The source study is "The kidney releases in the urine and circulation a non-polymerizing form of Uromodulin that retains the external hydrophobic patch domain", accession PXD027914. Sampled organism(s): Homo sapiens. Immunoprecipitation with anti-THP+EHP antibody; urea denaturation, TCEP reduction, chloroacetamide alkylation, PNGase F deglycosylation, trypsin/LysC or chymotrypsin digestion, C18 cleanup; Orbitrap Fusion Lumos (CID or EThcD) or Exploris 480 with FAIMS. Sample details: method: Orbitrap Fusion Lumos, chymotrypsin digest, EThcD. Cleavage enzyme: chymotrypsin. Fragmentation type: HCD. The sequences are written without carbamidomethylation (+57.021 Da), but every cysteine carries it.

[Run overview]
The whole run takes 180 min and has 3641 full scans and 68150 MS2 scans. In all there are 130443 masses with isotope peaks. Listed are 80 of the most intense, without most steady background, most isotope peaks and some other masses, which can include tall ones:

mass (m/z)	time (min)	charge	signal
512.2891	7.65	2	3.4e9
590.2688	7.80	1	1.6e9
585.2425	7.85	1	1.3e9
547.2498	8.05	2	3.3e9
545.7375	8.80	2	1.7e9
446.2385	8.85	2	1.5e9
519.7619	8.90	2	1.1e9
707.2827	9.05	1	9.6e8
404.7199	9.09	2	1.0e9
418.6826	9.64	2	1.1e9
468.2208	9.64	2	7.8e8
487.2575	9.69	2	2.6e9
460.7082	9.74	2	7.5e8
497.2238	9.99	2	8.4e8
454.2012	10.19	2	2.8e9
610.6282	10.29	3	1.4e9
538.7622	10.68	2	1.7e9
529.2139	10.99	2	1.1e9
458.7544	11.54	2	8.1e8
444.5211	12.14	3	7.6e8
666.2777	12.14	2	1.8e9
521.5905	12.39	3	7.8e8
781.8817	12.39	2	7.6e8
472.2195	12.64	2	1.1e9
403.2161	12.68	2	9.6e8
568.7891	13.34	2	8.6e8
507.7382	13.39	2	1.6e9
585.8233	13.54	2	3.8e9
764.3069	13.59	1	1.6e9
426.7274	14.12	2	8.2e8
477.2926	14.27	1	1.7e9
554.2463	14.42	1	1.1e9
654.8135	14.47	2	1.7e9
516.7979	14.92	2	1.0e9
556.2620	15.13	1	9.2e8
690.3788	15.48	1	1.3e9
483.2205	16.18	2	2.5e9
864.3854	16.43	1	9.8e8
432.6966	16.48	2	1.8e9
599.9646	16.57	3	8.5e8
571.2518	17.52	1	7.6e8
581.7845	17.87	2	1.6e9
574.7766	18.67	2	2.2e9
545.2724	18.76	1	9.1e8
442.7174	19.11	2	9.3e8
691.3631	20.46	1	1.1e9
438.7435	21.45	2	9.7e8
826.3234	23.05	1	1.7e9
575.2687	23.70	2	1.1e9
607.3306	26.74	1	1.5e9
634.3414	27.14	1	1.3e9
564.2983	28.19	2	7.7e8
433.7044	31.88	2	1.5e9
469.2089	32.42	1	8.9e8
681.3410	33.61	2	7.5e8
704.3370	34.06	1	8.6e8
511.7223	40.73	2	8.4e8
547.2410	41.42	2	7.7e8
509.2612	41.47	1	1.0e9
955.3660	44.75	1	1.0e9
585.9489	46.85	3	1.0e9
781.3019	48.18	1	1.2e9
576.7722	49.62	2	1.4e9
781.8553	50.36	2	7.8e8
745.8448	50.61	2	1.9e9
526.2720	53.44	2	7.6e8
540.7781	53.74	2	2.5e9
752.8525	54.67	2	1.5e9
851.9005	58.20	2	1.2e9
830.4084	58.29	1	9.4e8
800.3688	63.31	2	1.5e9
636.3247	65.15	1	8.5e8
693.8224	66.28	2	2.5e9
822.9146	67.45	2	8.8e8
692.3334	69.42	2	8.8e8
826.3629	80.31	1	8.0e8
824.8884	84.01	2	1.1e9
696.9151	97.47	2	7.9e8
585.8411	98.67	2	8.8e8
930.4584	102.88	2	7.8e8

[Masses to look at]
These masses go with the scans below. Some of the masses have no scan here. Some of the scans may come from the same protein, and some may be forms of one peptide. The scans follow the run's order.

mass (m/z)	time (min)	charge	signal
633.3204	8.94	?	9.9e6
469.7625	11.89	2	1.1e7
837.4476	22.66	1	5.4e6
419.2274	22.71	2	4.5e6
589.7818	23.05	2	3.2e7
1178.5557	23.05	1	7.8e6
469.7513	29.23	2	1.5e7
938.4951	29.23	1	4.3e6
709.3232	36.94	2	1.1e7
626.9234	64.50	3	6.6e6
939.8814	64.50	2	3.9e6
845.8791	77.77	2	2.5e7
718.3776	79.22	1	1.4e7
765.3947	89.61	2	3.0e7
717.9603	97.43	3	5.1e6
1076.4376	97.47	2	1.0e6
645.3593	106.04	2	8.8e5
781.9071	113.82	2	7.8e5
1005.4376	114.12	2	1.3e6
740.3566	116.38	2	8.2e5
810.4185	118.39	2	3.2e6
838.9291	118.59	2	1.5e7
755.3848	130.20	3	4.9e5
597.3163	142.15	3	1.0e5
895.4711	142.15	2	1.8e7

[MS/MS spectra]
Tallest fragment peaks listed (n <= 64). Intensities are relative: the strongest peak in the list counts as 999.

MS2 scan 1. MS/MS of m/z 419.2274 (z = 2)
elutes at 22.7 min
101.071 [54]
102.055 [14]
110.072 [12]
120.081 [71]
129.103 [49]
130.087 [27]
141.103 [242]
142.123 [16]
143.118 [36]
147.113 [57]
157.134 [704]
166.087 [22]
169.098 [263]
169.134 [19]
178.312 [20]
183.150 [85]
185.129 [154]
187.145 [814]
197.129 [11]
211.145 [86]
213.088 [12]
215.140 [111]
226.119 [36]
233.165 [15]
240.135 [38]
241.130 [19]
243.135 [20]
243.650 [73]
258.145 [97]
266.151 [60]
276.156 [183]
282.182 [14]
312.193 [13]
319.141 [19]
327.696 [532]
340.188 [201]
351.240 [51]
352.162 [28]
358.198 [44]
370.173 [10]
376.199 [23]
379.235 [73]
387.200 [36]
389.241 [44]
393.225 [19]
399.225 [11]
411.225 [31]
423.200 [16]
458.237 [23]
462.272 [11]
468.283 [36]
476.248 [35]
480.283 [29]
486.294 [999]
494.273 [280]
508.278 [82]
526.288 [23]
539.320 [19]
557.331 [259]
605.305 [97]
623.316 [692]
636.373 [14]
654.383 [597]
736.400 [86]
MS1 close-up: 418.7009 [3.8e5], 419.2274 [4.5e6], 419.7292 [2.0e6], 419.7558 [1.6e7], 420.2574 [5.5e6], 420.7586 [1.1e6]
Peak labels:
mz,ion
102.06,Imm-E
120.08,Imm-F
166.09,y1
187.15,a2
197.13,b2-H2O
215.14,b2
376.20,y3-NH3
387.20,internal-ETR
393.23,y3
458.24,internal-ETRA
494.27,y4
605.31,y5-H2O
623.32,y5
736.40,y6
Call: TLETRAF (very high, 99%)

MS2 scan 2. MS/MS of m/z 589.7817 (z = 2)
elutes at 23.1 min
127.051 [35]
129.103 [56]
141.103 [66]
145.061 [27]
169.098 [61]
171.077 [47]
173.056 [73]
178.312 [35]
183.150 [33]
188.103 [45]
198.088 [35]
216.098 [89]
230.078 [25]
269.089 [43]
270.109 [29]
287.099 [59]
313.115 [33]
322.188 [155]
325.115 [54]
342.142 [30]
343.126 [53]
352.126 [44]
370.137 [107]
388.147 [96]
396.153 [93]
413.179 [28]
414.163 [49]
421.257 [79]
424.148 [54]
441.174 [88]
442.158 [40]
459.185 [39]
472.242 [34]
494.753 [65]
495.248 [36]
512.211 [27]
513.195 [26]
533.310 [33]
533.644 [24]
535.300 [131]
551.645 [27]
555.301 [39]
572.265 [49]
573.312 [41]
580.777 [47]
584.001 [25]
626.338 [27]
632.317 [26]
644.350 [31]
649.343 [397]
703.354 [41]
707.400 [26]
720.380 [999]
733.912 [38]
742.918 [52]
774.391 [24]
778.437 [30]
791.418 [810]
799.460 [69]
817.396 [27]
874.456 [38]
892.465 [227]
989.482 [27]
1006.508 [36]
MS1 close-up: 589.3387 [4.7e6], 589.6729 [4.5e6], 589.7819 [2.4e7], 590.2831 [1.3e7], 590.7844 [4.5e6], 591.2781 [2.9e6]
Peak labels:
mz,ion
145.06,a2
173.06,b2
188.10,internal-NT-CO
198.09,internal-NT-H2O
216.10,internal-NT
230.08,internal-DN
269.09,b3-H2O
287.10,b3
322.19,y2
370.14,b4-H2O
388.15,b4
421.26,y3
441.17,b5-H2O
442.16,b5-NH3
459.19,b5
494.75,y9-H2O^2+
495.25,y9-NH3^2+
512.21,b6-H2O
513.20,b6-NH3
535.30,y4
580.78,p-H2O^2+
632.32,y5-NH3
649.34,y5
703.35,y6-NH3
720.38,y6
774.39,y7-NH3
791.42,y7
874.46,y8-H2O
892.47,y8
989.48,y9-NH3
1006.51,y9
Call: GDNTAANNVRF (very high, 99%)

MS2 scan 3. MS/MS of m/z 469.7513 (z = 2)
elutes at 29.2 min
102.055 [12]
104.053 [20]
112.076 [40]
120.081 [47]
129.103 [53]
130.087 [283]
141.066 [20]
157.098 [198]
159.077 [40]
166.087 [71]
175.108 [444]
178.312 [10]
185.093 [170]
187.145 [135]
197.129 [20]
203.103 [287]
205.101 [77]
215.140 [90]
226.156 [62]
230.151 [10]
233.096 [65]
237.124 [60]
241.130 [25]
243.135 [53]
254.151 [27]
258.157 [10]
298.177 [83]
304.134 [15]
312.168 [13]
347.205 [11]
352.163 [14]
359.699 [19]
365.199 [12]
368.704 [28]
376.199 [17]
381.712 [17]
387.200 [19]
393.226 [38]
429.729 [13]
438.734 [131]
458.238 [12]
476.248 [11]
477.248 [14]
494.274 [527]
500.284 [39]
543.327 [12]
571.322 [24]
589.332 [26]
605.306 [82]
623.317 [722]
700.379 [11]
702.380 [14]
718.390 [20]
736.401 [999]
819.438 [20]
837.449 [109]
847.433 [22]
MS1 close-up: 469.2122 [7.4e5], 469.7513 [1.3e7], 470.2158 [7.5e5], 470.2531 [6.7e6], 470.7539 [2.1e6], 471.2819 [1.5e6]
Against scan 1, the neutral mass is about 101.05 Da heavier. Recurring here: scan 1's y1, y3, y4, y5 and y6.
Peak labels:
mz,ion
102.06,Imm-E
120.08,Imm-F
166.09,y1
175.11,a2
185.09,b2-H2O
187.15,internal-TL-CO
197.13,internal-TL-H2O
203.10,b2
215.14,internal-TL
237.12,y2
243.14,internal-LE
258.16,internal-TR
298.18,b3-H2O
359.70,y6-H2O^2+
368.70,y6^2+
376.20,y3-NH3
387.20,internal-ETR
393.23,y3
458.24,internal-ETRA
477.25,y4-NH3
494.27,y4
500.28,internal-LETR
605.31,y5-H2O
623.32,y5
702.38,b6
718.39,y6-H2O
736.40,y6
819.44,y7-H2O
837.45,y7
Call: TTLETRAF (very high, 99%)

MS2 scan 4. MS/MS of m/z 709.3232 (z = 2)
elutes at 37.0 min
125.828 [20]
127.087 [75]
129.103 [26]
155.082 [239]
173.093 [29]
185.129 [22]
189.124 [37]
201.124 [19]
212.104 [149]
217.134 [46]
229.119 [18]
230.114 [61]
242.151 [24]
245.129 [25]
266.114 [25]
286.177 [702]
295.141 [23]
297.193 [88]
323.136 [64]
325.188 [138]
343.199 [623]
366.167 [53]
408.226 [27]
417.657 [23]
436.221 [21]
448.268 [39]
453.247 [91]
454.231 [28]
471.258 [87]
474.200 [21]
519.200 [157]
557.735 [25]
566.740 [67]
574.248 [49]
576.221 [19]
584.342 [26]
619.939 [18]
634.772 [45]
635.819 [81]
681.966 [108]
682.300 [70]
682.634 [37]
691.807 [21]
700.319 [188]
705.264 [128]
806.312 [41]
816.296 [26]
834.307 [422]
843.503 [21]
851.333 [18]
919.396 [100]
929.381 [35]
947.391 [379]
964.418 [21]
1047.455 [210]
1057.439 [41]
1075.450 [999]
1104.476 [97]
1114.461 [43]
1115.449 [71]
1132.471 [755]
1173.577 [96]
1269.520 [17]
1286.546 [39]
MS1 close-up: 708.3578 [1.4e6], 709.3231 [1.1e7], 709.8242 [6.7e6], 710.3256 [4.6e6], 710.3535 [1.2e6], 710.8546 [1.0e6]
Peak labels:
mz,ion
127.09,internal-GP-CO
155.08,internal-GP
189.12,y2
212.10,internal-GPG
242.15,internal-LQ
286.18,y3
325.19,y4-H2O
343.20,y4
417.66,b7^2+
454.23,y5-NH3
471.26,y5
474.20,b8^2+
519.20,b4
557.74,b10-H2O^2+
566.74,b10^2+
576.22,b5
584.34,y6
634.77,b12-H2O^2+
700.32,p-H2O^2+
705.26,b6
806.31,a7
816.30,b7-H2O
834.31,b7
919.40,a8
929.38,b8-H2O
947.39,b8
1047.46,a9
1057.44,b9-H2O
1075.45,b9
1104.48,a10
1114.46,b10-H2O
1115.45,b10-NH3
1132.47,b10
1269.52,b12-NH3
1286.55,b12
Call: RCSDGEELQGPGL (very high, 99%)

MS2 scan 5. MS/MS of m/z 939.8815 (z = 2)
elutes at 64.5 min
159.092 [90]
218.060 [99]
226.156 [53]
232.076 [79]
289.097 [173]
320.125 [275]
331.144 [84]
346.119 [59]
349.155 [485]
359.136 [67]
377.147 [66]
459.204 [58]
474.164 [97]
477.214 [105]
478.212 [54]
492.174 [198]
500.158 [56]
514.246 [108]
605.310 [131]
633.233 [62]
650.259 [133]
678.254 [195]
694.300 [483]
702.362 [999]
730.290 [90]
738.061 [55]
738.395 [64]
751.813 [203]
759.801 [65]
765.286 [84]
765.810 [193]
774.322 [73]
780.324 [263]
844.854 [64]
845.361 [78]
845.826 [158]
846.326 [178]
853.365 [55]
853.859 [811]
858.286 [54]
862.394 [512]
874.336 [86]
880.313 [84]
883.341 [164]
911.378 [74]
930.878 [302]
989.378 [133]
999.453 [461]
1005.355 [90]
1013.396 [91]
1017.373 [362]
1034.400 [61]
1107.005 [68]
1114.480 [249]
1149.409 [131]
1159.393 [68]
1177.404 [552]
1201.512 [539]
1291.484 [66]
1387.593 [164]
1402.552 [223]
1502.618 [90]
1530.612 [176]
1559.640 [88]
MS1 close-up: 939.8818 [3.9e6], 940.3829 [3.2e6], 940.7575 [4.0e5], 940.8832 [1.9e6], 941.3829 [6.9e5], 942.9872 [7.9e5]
Peak labels:
mz,ion
159.09,Imm-W
218.06,internal-CG
226.16,internal-PK
232.08,internal-AC
289.10,internal-GAC
320.13,b3
331.14,y3-H2O
346.12,internal-GACG
349.16,y3
359.14,b4-H2O
377.15,b4
474.16,b5-H2O
477.21,y5
492.17,b5
500.16,internal-SDHC
514.25,internal-PKGAC
605.31,y6
650.26,a6
678.25,b6
694.30,y12^2+
702.36,y7
730.29,b13^2+
751.81,y13^2+
765.29,b7
765.81,b14^2+
780.32,y14^2+
844.85,y15-H2O^2+
845.36,y8-NH3
845.83,b15^2+
846.33,b15^2+ isotope
853.86,y15^2+
862.39,y8
874.34,b16^2+
880.31,b8
911.38,y16^2+
930.88,p-H2O^2+
989.38,a9
999.45,y9
1017.37,b9
1114.48,y10
1149.41,a10
1159.39,b10-H2O
1177.40,b10
1201.51,y11
1387.59,y12
1402.55,b12
1502.62,y13
1530.61,b14
1559.64,y14
Call: GDFGDWSDHCPKGACGL (very high, 99%)

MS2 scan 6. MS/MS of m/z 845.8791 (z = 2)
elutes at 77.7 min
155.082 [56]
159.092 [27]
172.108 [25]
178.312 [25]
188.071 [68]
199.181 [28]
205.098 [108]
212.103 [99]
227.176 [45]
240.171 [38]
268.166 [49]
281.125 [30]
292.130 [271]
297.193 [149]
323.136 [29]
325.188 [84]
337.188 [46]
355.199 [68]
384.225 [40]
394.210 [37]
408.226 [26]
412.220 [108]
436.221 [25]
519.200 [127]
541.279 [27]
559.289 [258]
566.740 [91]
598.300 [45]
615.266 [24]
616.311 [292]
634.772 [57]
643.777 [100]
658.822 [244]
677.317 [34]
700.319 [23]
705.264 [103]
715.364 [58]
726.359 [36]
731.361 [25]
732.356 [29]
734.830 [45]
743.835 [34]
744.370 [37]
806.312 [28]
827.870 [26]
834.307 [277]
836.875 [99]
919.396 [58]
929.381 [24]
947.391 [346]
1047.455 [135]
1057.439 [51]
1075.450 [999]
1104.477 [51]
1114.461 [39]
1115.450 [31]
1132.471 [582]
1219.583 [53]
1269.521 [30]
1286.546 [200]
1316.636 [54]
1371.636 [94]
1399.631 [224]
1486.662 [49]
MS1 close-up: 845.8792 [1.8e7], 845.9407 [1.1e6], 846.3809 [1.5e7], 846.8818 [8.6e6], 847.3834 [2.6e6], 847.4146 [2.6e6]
Against scan 4, this peptide measures about 273.11 Da heavier. Shared peaks include that scan's b4, b6, b7, b8, b9, b10, b10^2+ and b12. Shifted by that mass: that scan's y3 to 559.29 (y5 here), y4 to 616.31 (y6 here), y5 to 744.37 (y7 here).
Peak labels:
mz,ion
155.08,internal-GP
159.09,Imm-W
205.10,y1
212.10,internal-GPG
268.17,internal-PGL
292.13,y2
325.19,internal-GPGL
355.20,internal-PGLS
519.20,b4
541.28,y5-H2O
559.29,y5
566.74,b10^2+
598.30,y6-H2O
615.27,b11^2+
616.31,y6
634.77,b12-H2O^2+
643.78,b12^2+
700.32,b13^2+
705.26,b6
726.36,y7-H2O
734.83,b14-H2O^2+
743.84,b14^2+
744.37,y7
806.31,a7
834.31,b7
836.88,p-H2O^2+
919.40,a8
929.38,b8-H2O
947.39,b8
1047.46,a9
1057.44,b9-H2O
1075.45,b9
1104.48,a10
1114.46,b10-H2O
1115.45,b10-NH3
1132.47,b10
1269.52,b12-NH3
1286.55,b12
1371.64,a13
1399.63,b13
1486.66,b14
Call: RCSDGEELQGPGLSW (very high, 99%)

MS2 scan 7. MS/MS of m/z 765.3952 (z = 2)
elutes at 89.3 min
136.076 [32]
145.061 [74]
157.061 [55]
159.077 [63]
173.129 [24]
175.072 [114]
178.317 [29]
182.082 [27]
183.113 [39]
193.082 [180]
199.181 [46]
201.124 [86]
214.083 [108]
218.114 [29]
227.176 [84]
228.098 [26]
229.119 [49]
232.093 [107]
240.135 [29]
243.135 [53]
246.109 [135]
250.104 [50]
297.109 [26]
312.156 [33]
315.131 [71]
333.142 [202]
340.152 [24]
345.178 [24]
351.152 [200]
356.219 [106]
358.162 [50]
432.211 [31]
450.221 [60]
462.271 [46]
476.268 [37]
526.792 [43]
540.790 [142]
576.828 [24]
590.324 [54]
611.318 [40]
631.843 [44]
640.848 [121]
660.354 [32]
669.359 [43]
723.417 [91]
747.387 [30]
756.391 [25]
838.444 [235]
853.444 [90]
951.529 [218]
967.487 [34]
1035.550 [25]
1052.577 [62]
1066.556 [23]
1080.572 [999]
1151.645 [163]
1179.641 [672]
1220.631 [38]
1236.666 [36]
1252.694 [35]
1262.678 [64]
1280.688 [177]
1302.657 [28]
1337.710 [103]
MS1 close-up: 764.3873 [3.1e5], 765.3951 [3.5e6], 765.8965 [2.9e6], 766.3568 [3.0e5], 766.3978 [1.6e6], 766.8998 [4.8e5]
Peak labels:
mz,ion
145.06,internal-GS
159.08,internal-TG
173.13,internal-VT-CO
175.07,y2-H2O
183.11,internal-VT-H2O
193.08,y2
201.12,internal-VT
228.10,internal-TGS-H2O
229.12,internal-DL
232.09,y3-H2O
243.14,internal-LE
246.11,internal-TGS
250.10,y3
333.14,y4-H2O
340.15,internal-LED-H2O
345.18,internal-VTGS
351.15,y4
358.16,internal-LED
432.21,y5-H2O
450.22,y5
476.27,b9^2+
540.79,b10^2+
590.32,b11^2+
611.32,internal-PRLED
631.84,b12-H2O^2+
640.85,b12^2+
660.35,b13-H2O^2+
669.36,b13^2+
723.42,b7
756.39,p-H2O^2+
838.44,b8
951.53,b9
1052.58,a10
1080.57,b10
1151.65,a11
1179.64,b11
1252.69,a12
1262.68,b12-H2O
1280.69,b12
1302.66,y12
1337.71,b13
Call: GGLPRLEDLEVTGSS (very high, 99%)

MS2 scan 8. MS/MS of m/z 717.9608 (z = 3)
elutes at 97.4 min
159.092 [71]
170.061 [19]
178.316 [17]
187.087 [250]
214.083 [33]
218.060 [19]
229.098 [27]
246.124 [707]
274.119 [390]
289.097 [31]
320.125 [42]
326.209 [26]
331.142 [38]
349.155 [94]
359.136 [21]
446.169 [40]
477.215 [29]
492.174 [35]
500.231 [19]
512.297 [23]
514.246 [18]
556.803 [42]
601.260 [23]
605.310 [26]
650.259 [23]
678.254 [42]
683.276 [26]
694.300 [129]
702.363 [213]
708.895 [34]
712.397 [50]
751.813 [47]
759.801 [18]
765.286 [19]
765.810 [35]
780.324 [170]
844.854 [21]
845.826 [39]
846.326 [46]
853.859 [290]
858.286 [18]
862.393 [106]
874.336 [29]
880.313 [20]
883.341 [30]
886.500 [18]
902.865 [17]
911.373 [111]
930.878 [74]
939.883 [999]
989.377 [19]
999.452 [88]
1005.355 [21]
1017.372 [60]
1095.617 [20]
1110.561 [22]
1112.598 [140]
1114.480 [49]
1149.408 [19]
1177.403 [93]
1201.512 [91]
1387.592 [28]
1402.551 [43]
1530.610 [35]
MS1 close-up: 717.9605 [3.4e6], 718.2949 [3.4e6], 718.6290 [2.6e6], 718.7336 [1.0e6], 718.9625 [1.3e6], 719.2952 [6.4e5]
Against scan 5, this peptide measures about 273.11 Da heavier. Shared peaks include scan 5's y10, y11, y12, y12^2+, y13^2+, y14^2+, y15^2+ and y16^2+. Shifted by that mass: that scan's b4 to 650.26 (b6 here), b5 to 765.29 (b7 here).
Peak labels:
mz,ion
159.09,Imm-W
218.06,internal-CG
246.12,a2
274.12,b2
289.10,internal-GAC
320.13,internal-GDF
331.14,b3
349.16,y3
359.14,internal-WGD
446.17,b4
477.22,y5
500.23,y9^2+
514.25,internal-PKGAC
601.26,y11^2+
605.31,y6
650.26,b6
694.30,y12^2+
702.36,y7
751.81,y13^2+
765.29,b7
780.32,y14^2+
844.85,y15-H2O^2+
853.86,y15^2+
862.39,y8
902.87,y16-NH3^2+
911.37,y16^2+
930.88,y17-H2O^2+
939.88,y17^2+
999.45,y9
1114.48,y10
1201.51,y11
1387.59,y12
Call: SWGDFGDWSDHCPKGACGL (very high, 99%)

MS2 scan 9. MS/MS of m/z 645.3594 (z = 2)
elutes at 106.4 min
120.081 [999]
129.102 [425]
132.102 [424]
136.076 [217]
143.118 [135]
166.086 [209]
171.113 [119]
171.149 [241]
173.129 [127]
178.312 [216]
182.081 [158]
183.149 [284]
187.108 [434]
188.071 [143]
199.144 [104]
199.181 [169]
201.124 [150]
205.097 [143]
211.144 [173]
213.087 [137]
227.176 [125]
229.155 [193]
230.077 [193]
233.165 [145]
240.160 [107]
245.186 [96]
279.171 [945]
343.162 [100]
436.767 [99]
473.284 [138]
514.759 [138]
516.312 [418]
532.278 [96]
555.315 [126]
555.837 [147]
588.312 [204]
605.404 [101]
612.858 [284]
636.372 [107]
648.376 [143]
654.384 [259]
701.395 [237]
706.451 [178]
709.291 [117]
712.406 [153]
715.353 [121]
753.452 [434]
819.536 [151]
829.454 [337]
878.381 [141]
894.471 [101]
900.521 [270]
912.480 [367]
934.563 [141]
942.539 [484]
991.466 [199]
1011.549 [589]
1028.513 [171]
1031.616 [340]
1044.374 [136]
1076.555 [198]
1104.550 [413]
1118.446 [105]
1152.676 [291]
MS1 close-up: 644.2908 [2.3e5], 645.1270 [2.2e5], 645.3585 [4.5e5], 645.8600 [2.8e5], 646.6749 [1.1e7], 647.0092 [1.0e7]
Peak labels:
mz,ion
120.08,Imm-F
132.10,y1
279.17,y2
516.31,y9^2+
555.32,internal-PN(deam)LTK
605.40,y5
654.38,internal-PN(deam)LTKV
706.45,y6
819.54,y7
894.47,b9-H2O
912.48,b9
934.56,y8
1011.55,b10
1031.62,y9
Call: GSNPN(deam)LTKVVFL (very high, 99%)

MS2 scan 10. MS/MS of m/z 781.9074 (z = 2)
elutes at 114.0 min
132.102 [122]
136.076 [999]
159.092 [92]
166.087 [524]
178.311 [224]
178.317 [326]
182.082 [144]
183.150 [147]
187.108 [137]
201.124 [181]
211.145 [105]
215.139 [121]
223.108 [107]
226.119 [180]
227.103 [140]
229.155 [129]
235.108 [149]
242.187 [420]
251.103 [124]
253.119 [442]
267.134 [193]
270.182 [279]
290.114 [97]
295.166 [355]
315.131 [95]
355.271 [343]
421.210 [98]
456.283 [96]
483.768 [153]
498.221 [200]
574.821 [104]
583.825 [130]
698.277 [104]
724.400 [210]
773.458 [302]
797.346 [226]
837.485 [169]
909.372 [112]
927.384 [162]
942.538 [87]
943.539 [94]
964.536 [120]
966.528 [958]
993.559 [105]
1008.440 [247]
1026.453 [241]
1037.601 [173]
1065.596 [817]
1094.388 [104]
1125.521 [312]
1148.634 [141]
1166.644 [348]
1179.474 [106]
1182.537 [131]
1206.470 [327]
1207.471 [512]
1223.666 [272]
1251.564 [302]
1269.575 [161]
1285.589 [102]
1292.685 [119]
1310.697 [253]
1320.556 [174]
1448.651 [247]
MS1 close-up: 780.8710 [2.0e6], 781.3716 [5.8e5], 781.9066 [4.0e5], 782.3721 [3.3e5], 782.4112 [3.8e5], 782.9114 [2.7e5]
Peak labels:
mz,ion
166.09,y1
183.15,a2
211.15,b2
235.11,y2-H2O
253.12,y2
483.77,b8^2+
498.22,y5
574.82,b10-H2O^2+
583.83,b10^2+
724.40,b6
837.49,b7
966.53,b8
1037.60,a9
1065.60,b9
1148.63,b10-H2O
1166.64,b10
1223.67,b11
1292.69,b12-H2O
1310.70,b12
Call: LPRLEDLEVTGSSF (very high, 99%)

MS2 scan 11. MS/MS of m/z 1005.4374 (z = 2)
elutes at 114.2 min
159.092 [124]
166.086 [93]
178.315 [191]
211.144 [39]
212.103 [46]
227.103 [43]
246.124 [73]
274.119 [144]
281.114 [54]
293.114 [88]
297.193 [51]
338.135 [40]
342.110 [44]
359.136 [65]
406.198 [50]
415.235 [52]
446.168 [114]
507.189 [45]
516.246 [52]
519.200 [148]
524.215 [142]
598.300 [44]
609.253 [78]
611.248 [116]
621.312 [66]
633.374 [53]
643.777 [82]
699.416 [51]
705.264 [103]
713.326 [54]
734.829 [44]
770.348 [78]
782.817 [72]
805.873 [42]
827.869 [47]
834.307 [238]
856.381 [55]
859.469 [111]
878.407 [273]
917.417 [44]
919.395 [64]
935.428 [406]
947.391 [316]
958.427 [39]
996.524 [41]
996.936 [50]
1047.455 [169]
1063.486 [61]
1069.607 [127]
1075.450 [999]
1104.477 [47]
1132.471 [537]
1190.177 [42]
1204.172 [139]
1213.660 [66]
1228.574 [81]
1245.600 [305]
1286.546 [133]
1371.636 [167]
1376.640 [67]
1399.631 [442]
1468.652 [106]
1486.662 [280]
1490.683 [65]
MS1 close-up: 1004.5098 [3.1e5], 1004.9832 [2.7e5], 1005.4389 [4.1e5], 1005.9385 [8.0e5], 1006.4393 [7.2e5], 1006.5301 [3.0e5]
Relative to scan 6, this peptide measures about 319.12 Da heavier. Shared peaks include that scan's b7, b8, b9, b10, b12, b12^2+, b13 and b14. Shifted by that mass: that scan's y1 to 524.22 (y4 here), y2 to 611.25 (y5 here), y5 to 878.41 (y8 here), y6 to 935.43 (y9 here), y7 to 1063.49 (y10 here).
Peak labels:
mz,ion
159.09,Imm-W
166.09,y1
212.10,internal-GPG
246.12,internal-SW-CO
274.12,internal-SW
281.11,y2
338.14,y3
359.14,internal-WGD
446.17,internal-SWGD
519.20,b4
524.22,y4
598.30,internal-PGLSWG
611.25,y5
643.78,b12^2+
705.26,b6
734.83,b14-H2O^2+
827.87,b15-H2O^2+
834.31,b7
856.38,b16-H2O^2+
878.41,y8
917.42,y9-H2O
919.40,a8
935.43,y9
947.39,b8
1047.46,a9
1063.49,y10
1075.45,b9
1104.48,a10
1132.47,b10
1286.55,b12
1371.64,a13
1399.63,b13
1468.65,b14-H2O
1486.66,b14
Call: RCSDGEELQGPGLSWGDF (very high, 99%)

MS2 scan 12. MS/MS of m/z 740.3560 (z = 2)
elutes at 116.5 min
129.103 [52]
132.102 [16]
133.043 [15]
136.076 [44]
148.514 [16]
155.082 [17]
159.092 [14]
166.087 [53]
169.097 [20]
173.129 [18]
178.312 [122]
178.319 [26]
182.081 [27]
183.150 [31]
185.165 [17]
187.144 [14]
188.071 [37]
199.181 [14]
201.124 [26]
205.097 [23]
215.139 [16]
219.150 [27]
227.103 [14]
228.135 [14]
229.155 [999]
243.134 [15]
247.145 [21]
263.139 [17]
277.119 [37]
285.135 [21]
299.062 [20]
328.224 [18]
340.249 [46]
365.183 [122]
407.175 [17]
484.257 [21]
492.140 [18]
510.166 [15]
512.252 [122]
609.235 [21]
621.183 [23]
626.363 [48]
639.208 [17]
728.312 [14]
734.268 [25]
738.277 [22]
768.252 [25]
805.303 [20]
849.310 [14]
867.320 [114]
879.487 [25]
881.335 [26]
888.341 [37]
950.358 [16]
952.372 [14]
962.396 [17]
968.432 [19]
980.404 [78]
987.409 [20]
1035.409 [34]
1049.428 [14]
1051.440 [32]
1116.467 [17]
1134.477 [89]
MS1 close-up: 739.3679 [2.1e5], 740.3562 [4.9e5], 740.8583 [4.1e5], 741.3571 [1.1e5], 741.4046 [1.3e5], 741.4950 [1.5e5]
Peak labels:
mz,ion
132.10,y1
133.04,Imm-C(cam)
173.13,internal-TV-CO
201.12,internal-TV
215.14,internal-EL-CO
219.15,a2
229.16,y2
243.13,internal-EL
247.15,b2
328.22,y3
407.18,b3
492.14,internal-CSDE
510.17,internal-FCSD
609.24,b5
738.28,b6
849.31,b7-H2O
867.32,b7
962.40,b8-H2O
980.40,b8
1051.44,b9
1134.48,b10-H2O
Call: VFCSDEELATVPL (very high, 99%)

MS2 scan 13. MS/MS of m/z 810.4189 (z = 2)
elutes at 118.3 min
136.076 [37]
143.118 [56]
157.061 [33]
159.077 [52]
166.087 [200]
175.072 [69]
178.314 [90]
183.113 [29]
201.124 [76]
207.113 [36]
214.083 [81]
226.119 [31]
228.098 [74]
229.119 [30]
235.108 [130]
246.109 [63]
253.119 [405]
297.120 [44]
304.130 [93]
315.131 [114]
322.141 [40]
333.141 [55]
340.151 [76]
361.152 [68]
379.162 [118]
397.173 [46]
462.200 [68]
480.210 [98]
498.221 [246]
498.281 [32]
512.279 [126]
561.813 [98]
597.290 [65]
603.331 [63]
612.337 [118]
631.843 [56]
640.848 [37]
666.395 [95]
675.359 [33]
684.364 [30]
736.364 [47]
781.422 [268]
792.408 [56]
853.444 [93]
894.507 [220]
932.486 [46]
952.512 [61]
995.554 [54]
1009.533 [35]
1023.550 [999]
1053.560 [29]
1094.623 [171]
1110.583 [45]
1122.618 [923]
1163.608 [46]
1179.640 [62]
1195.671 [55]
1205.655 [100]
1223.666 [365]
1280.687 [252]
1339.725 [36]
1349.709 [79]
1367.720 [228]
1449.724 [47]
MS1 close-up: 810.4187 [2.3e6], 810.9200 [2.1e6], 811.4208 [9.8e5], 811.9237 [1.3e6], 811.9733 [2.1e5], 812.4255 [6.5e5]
Relative to scan 10, this peptide measures about 57.02 Da heavier. Shared peaks include scan 10's y1, y2 and y5. Moved by the same mass, divided by the ion's charge: that scan's b6 to 781.42 (b7 here), b7 to 894.51 (b8 here), b8 to 1023.55 (b9 here), b8^2+ to 512.28 (b9^2+ here), b9 to 1122.62 (b10 here).
Peak labels:
mz,ion
143.12,a2
157.06,internal-SS-H2O
159.08,internal-TG
166.09,y1
175.07,internal-SS
183.11,internal-VT-H2O
201.12,internal-VT
228.10,internal-TGS-H2O
229.12,internal-DL
235.11,y2-H2O
246.11,internal-TGS
253.12,y2
322.14,y3-H2O
333.14,internal-TGSS
340.15,y3
379.16,y4-H2O
397.17,y4
480.21,y5-H2O
498.22,y5
512.28,b9^2+
561.81,b10^2+
597.29,y6
603.33,b11-H2O^2+
612.34,b11^2+
631.84,b12-H2O^2+
640.85,b12^2+
666.40,b6
675.36,b13-H2O^2+
684.36,b13^2+
781.42,b7
894.51,b8
995.55,a9
1023.55,b9
1094.62,a10
1122.62,b10
1195.67,a11
1205.66,b11-H2O
1223.67,b11
1280.69,b12
1339.73,a13
1349.71,b13-H2O
1367.72,b13
1449.72,y13
Call: GLPRLEDLEVTGSSF (very high, 99%)

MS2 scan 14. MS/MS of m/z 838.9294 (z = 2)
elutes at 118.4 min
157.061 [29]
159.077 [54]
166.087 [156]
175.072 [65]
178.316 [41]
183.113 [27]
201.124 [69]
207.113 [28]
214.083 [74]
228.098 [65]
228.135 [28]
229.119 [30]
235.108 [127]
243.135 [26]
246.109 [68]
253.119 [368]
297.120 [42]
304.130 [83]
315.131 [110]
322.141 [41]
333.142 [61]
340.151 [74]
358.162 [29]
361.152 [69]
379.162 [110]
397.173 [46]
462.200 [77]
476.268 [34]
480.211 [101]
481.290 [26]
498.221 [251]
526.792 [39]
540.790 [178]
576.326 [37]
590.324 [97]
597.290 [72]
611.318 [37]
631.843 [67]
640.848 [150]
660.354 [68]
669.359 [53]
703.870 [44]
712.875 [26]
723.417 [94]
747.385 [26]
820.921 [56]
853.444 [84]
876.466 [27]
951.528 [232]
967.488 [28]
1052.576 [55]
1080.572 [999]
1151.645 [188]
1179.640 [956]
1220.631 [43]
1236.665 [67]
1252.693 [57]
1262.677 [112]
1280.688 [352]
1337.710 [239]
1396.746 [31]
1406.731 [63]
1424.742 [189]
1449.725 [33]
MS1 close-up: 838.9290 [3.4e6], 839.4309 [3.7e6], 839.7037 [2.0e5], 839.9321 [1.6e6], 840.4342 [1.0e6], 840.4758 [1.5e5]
Against scan 13, the neutral mass is about 57.02 Da heavier. Shared peaks include scan 13's y1, y2, y3, y4, y5, y6 and y13. Moved by the same mass, divided by the ion's charge: that scan's b6 to 723.42 (b7 here), b8 to 951.53 (b9 here), b9 to 1080.57 (b10 here), b9^2+ to 540.79 (b10^2+ here), b10 to 1179.64 (b11 here).
Peak labels:
mz,ion
157.06,internal-SS-H2O
159.08,internal-TG
166.09,y1
175.07,internal-SS
183.11,internal-VT-H2O
201.12,internal-VT
228.10,internal-TGS-H2O
228.14,b3
229.12,internal-DL
235.11,y2-H2O
243.14,internal-LE
246.11,internal-TGS
253.12,y2
322.14,y3-H2O
333.14,internal-TGSS
340.15,y3
358.16,internal-LED
379.16,y4-H2O
397.17,y4
476.27,b9^2+
480.21,y5-H2O
481.29,b5
498.22,y5
540.79,b10^2+
590.32,b11^2+
597.29,y6
611.32,internal-PRLED
631.84,b12-H2O^2+
640.85,b12^2+
660.35,b13-H2O^2+
669.36,b13^2+
703.87,b14-H2O^2+
712.88,b14^2+
723.42,b7
747.39,b15-H2O^2+
951.53,b9
1052.58,a10
1080.57,b10
1151.65,a11
1179.64,b11
1252.69,a12
1262.68,b12-H2O
1280.69,b12
1337.71,b13
1396.75,a14
1406.73,b14-H2O
1424.74,b14
1449.73,y13
Call: GGLPRLEDLEVTGSSF (very high, 99%)

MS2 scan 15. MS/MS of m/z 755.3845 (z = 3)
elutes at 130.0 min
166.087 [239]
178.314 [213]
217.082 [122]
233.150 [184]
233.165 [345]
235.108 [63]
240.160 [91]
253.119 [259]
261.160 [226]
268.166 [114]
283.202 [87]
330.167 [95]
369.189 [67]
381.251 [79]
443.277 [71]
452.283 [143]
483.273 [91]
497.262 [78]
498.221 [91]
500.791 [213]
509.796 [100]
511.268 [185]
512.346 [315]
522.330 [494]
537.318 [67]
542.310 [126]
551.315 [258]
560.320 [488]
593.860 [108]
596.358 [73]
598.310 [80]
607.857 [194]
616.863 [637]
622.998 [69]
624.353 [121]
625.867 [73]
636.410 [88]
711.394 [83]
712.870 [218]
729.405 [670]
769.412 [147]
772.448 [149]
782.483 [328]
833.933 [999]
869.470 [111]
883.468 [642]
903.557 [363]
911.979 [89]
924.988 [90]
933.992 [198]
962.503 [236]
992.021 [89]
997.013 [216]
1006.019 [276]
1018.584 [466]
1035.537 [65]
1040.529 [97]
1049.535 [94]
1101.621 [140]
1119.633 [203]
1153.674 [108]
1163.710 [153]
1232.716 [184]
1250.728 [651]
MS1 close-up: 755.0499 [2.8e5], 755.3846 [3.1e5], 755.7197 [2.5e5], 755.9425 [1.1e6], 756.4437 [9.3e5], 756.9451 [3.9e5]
Peak labels:
mz,ion
166.09,y1
235.11,y2-H2O
253.12,y2
268.17,internal-GLP
330.17,internal-EVT
369.19,b3
498.22,y5
712.87,b13^2+
769.41,b14^2+
833.93,b15^2+
883.47,b16^2+
924.99,b17-H2O^2+
933.99,b17^2+
962.50,b18^2+
997.01,b19-H2O^2+
1006.02,b19^2+
1040.53,b20-H2O^2+
1049.54,b20^2+
Call: RPDAFGGLPRLEDLEVTGSSF isolated at M+1 (high, 90%)

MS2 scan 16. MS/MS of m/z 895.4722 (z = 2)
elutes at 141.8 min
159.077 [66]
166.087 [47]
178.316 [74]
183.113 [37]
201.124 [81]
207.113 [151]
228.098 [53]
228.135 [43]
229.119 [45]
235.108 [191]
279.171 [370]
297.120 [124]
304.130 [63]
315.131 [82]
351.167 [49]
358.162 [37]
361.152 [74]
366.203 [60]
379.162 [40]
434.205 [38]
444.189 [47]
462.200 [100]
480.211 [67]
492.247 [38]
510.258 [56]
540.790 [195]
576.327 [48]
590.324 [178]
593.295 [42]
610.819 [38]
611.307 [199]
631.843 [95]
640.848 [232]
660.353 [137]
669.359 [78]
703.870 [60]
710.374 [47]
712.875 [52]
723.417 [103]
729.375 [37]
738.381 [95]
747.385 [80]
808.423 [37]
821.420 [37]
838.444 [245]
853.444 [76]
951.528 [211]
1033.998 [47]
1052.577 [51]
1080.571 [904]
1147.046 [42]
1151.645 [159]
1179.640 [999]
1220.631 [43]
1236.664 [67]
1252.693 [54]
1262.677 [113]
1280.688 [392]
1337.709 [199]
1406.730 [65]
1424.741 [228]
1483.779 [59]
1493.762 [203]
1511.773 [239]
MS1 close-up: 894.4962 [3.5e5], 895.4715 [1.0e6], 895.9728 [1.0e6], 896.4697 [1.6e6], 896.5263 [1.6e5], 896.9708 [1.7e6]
Relative to scan 14, the neutral mass is about 113.09 Da heavier. Recurring here: that scan's b11, b11^2+, b12, b12^2+, b13, b13^2+, b14 and b14^2+. Moved by the same mass: that scan's y1 to 279.17 (y2 here), y2 to 366.20 (y3 here), y4 to 510.26 (y5 here), y5 to 611.31 (y6 here), y6 to 710.37 (y7 here).
Peak labels:
mz,ion
159.08,internal-TG
183.11,internal-VT-H2O
201.12,internal-VT
207.11,internal-SF-CO
228.14,b3
229.12,internal-DL
235.11,internal-SF
279.17,y2
358.16,internal-LED
366.20,y3
379.16,internal-GSSF
492.25,y5-H2O
510.26,y5
540.79,b10^2+
590.32,b11^2+
593.30,y6-H2O
611.31,y6
631.84,b12-H2O^2+
640.85,b12^2+
660.35,b13-H2O^2+
669.36,b13^2+
703.87,b14-H2O^2+
710.37,y7
712.88,b14^2+
723.42,b7
747.39,b15-H2O^2+
821.42,b8-NH3
838.44,b8
951.53,b9
1052.58,a10
1080.57,b10
1151.65,a11
1179.64,b11
1252.69,a12
1262.68,b12-H2O
1280.69,b12
1337.71,b13
1406.73,b14-H2O
1424.74,b14
1483.78,a15
1493.76,b15-H2O
1511.77,b15
Call: GGLPRLEDLEVTGSSFL (very high, 99%)

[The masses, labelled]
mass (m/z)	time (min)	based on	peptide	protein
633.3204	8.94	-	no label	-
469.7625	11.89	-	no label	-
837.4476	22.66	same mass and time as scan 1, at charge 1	TLETRAF	CPN2
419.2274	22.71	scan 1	TLETRAF	CPN2
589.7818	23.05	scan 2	GDNTAANNVRF	VMO1
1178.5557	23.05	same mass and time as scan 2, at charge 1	GDNTAANNVRF	VMO1
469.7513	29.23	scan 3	TTLETRAF	CPN2
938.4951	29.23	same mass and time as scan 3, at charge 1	TTLETRAF	CPN2
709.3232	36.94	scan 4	RCSDGEELQGPGL	VMO1
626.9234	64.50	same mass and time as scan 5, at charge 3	GDFGDWSDHCPKGACGL	VMO1
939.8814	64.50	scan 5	GDFGDWSDHCPKGACGL	VMO1
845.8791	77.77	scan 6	RCSDGEELQGPGLSW	VMO1
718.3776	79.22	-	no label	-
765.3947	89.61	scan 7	GGLPRLEDLEVTGSS	CPN2
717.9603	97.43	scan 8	SWGDFGDWSDHCPKGACGL	VMO1
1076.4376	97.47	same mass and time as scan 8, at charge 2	SWGDFGDWSDHCPKGACGL	VMO1
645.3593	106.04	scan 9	GSNPN(deam)LTKVVFL	CPN2
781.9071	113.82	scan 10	LPRLEDLEVTGSSF	CPN2
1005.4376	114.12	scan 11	RCSDGEELQGPGLSWGDF	VMO1
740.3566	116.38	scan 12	VFCSDEELATVPL	CPN2
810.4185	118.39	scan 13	GLPRLEDLEVTGSSF	CPN2
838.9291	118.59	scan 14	GGLPRLEDLEVTGSSF	CPN2
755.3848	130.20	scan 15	RPDAFGGLPRLEDLEVTGSSF isolated at M+1	CPN2
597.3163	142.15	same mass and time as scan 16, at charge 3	GGLPRLEDLEVTGSSFL	CPN2
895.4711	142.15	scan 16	GGLPRLEDLEVTGSSFL	CPN2

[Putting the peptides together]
- Scans 1, 3, 7, 9, 10, 12, 13, 14, 15 and 16: 10 peptides of Carboxypeptidase N subunit 2 (CPN2, P22792). These scans cover residues 33-45, 62-81 and 89-110 of its 545 residues.
- Scans 2, 4, 5, 6, 8 and 11: 6 peptides of Vitelline membrane outer layer protein 1 homolog (VMO1, Q7Z5L0). These scans cover residues 134-176 of its 202 residues.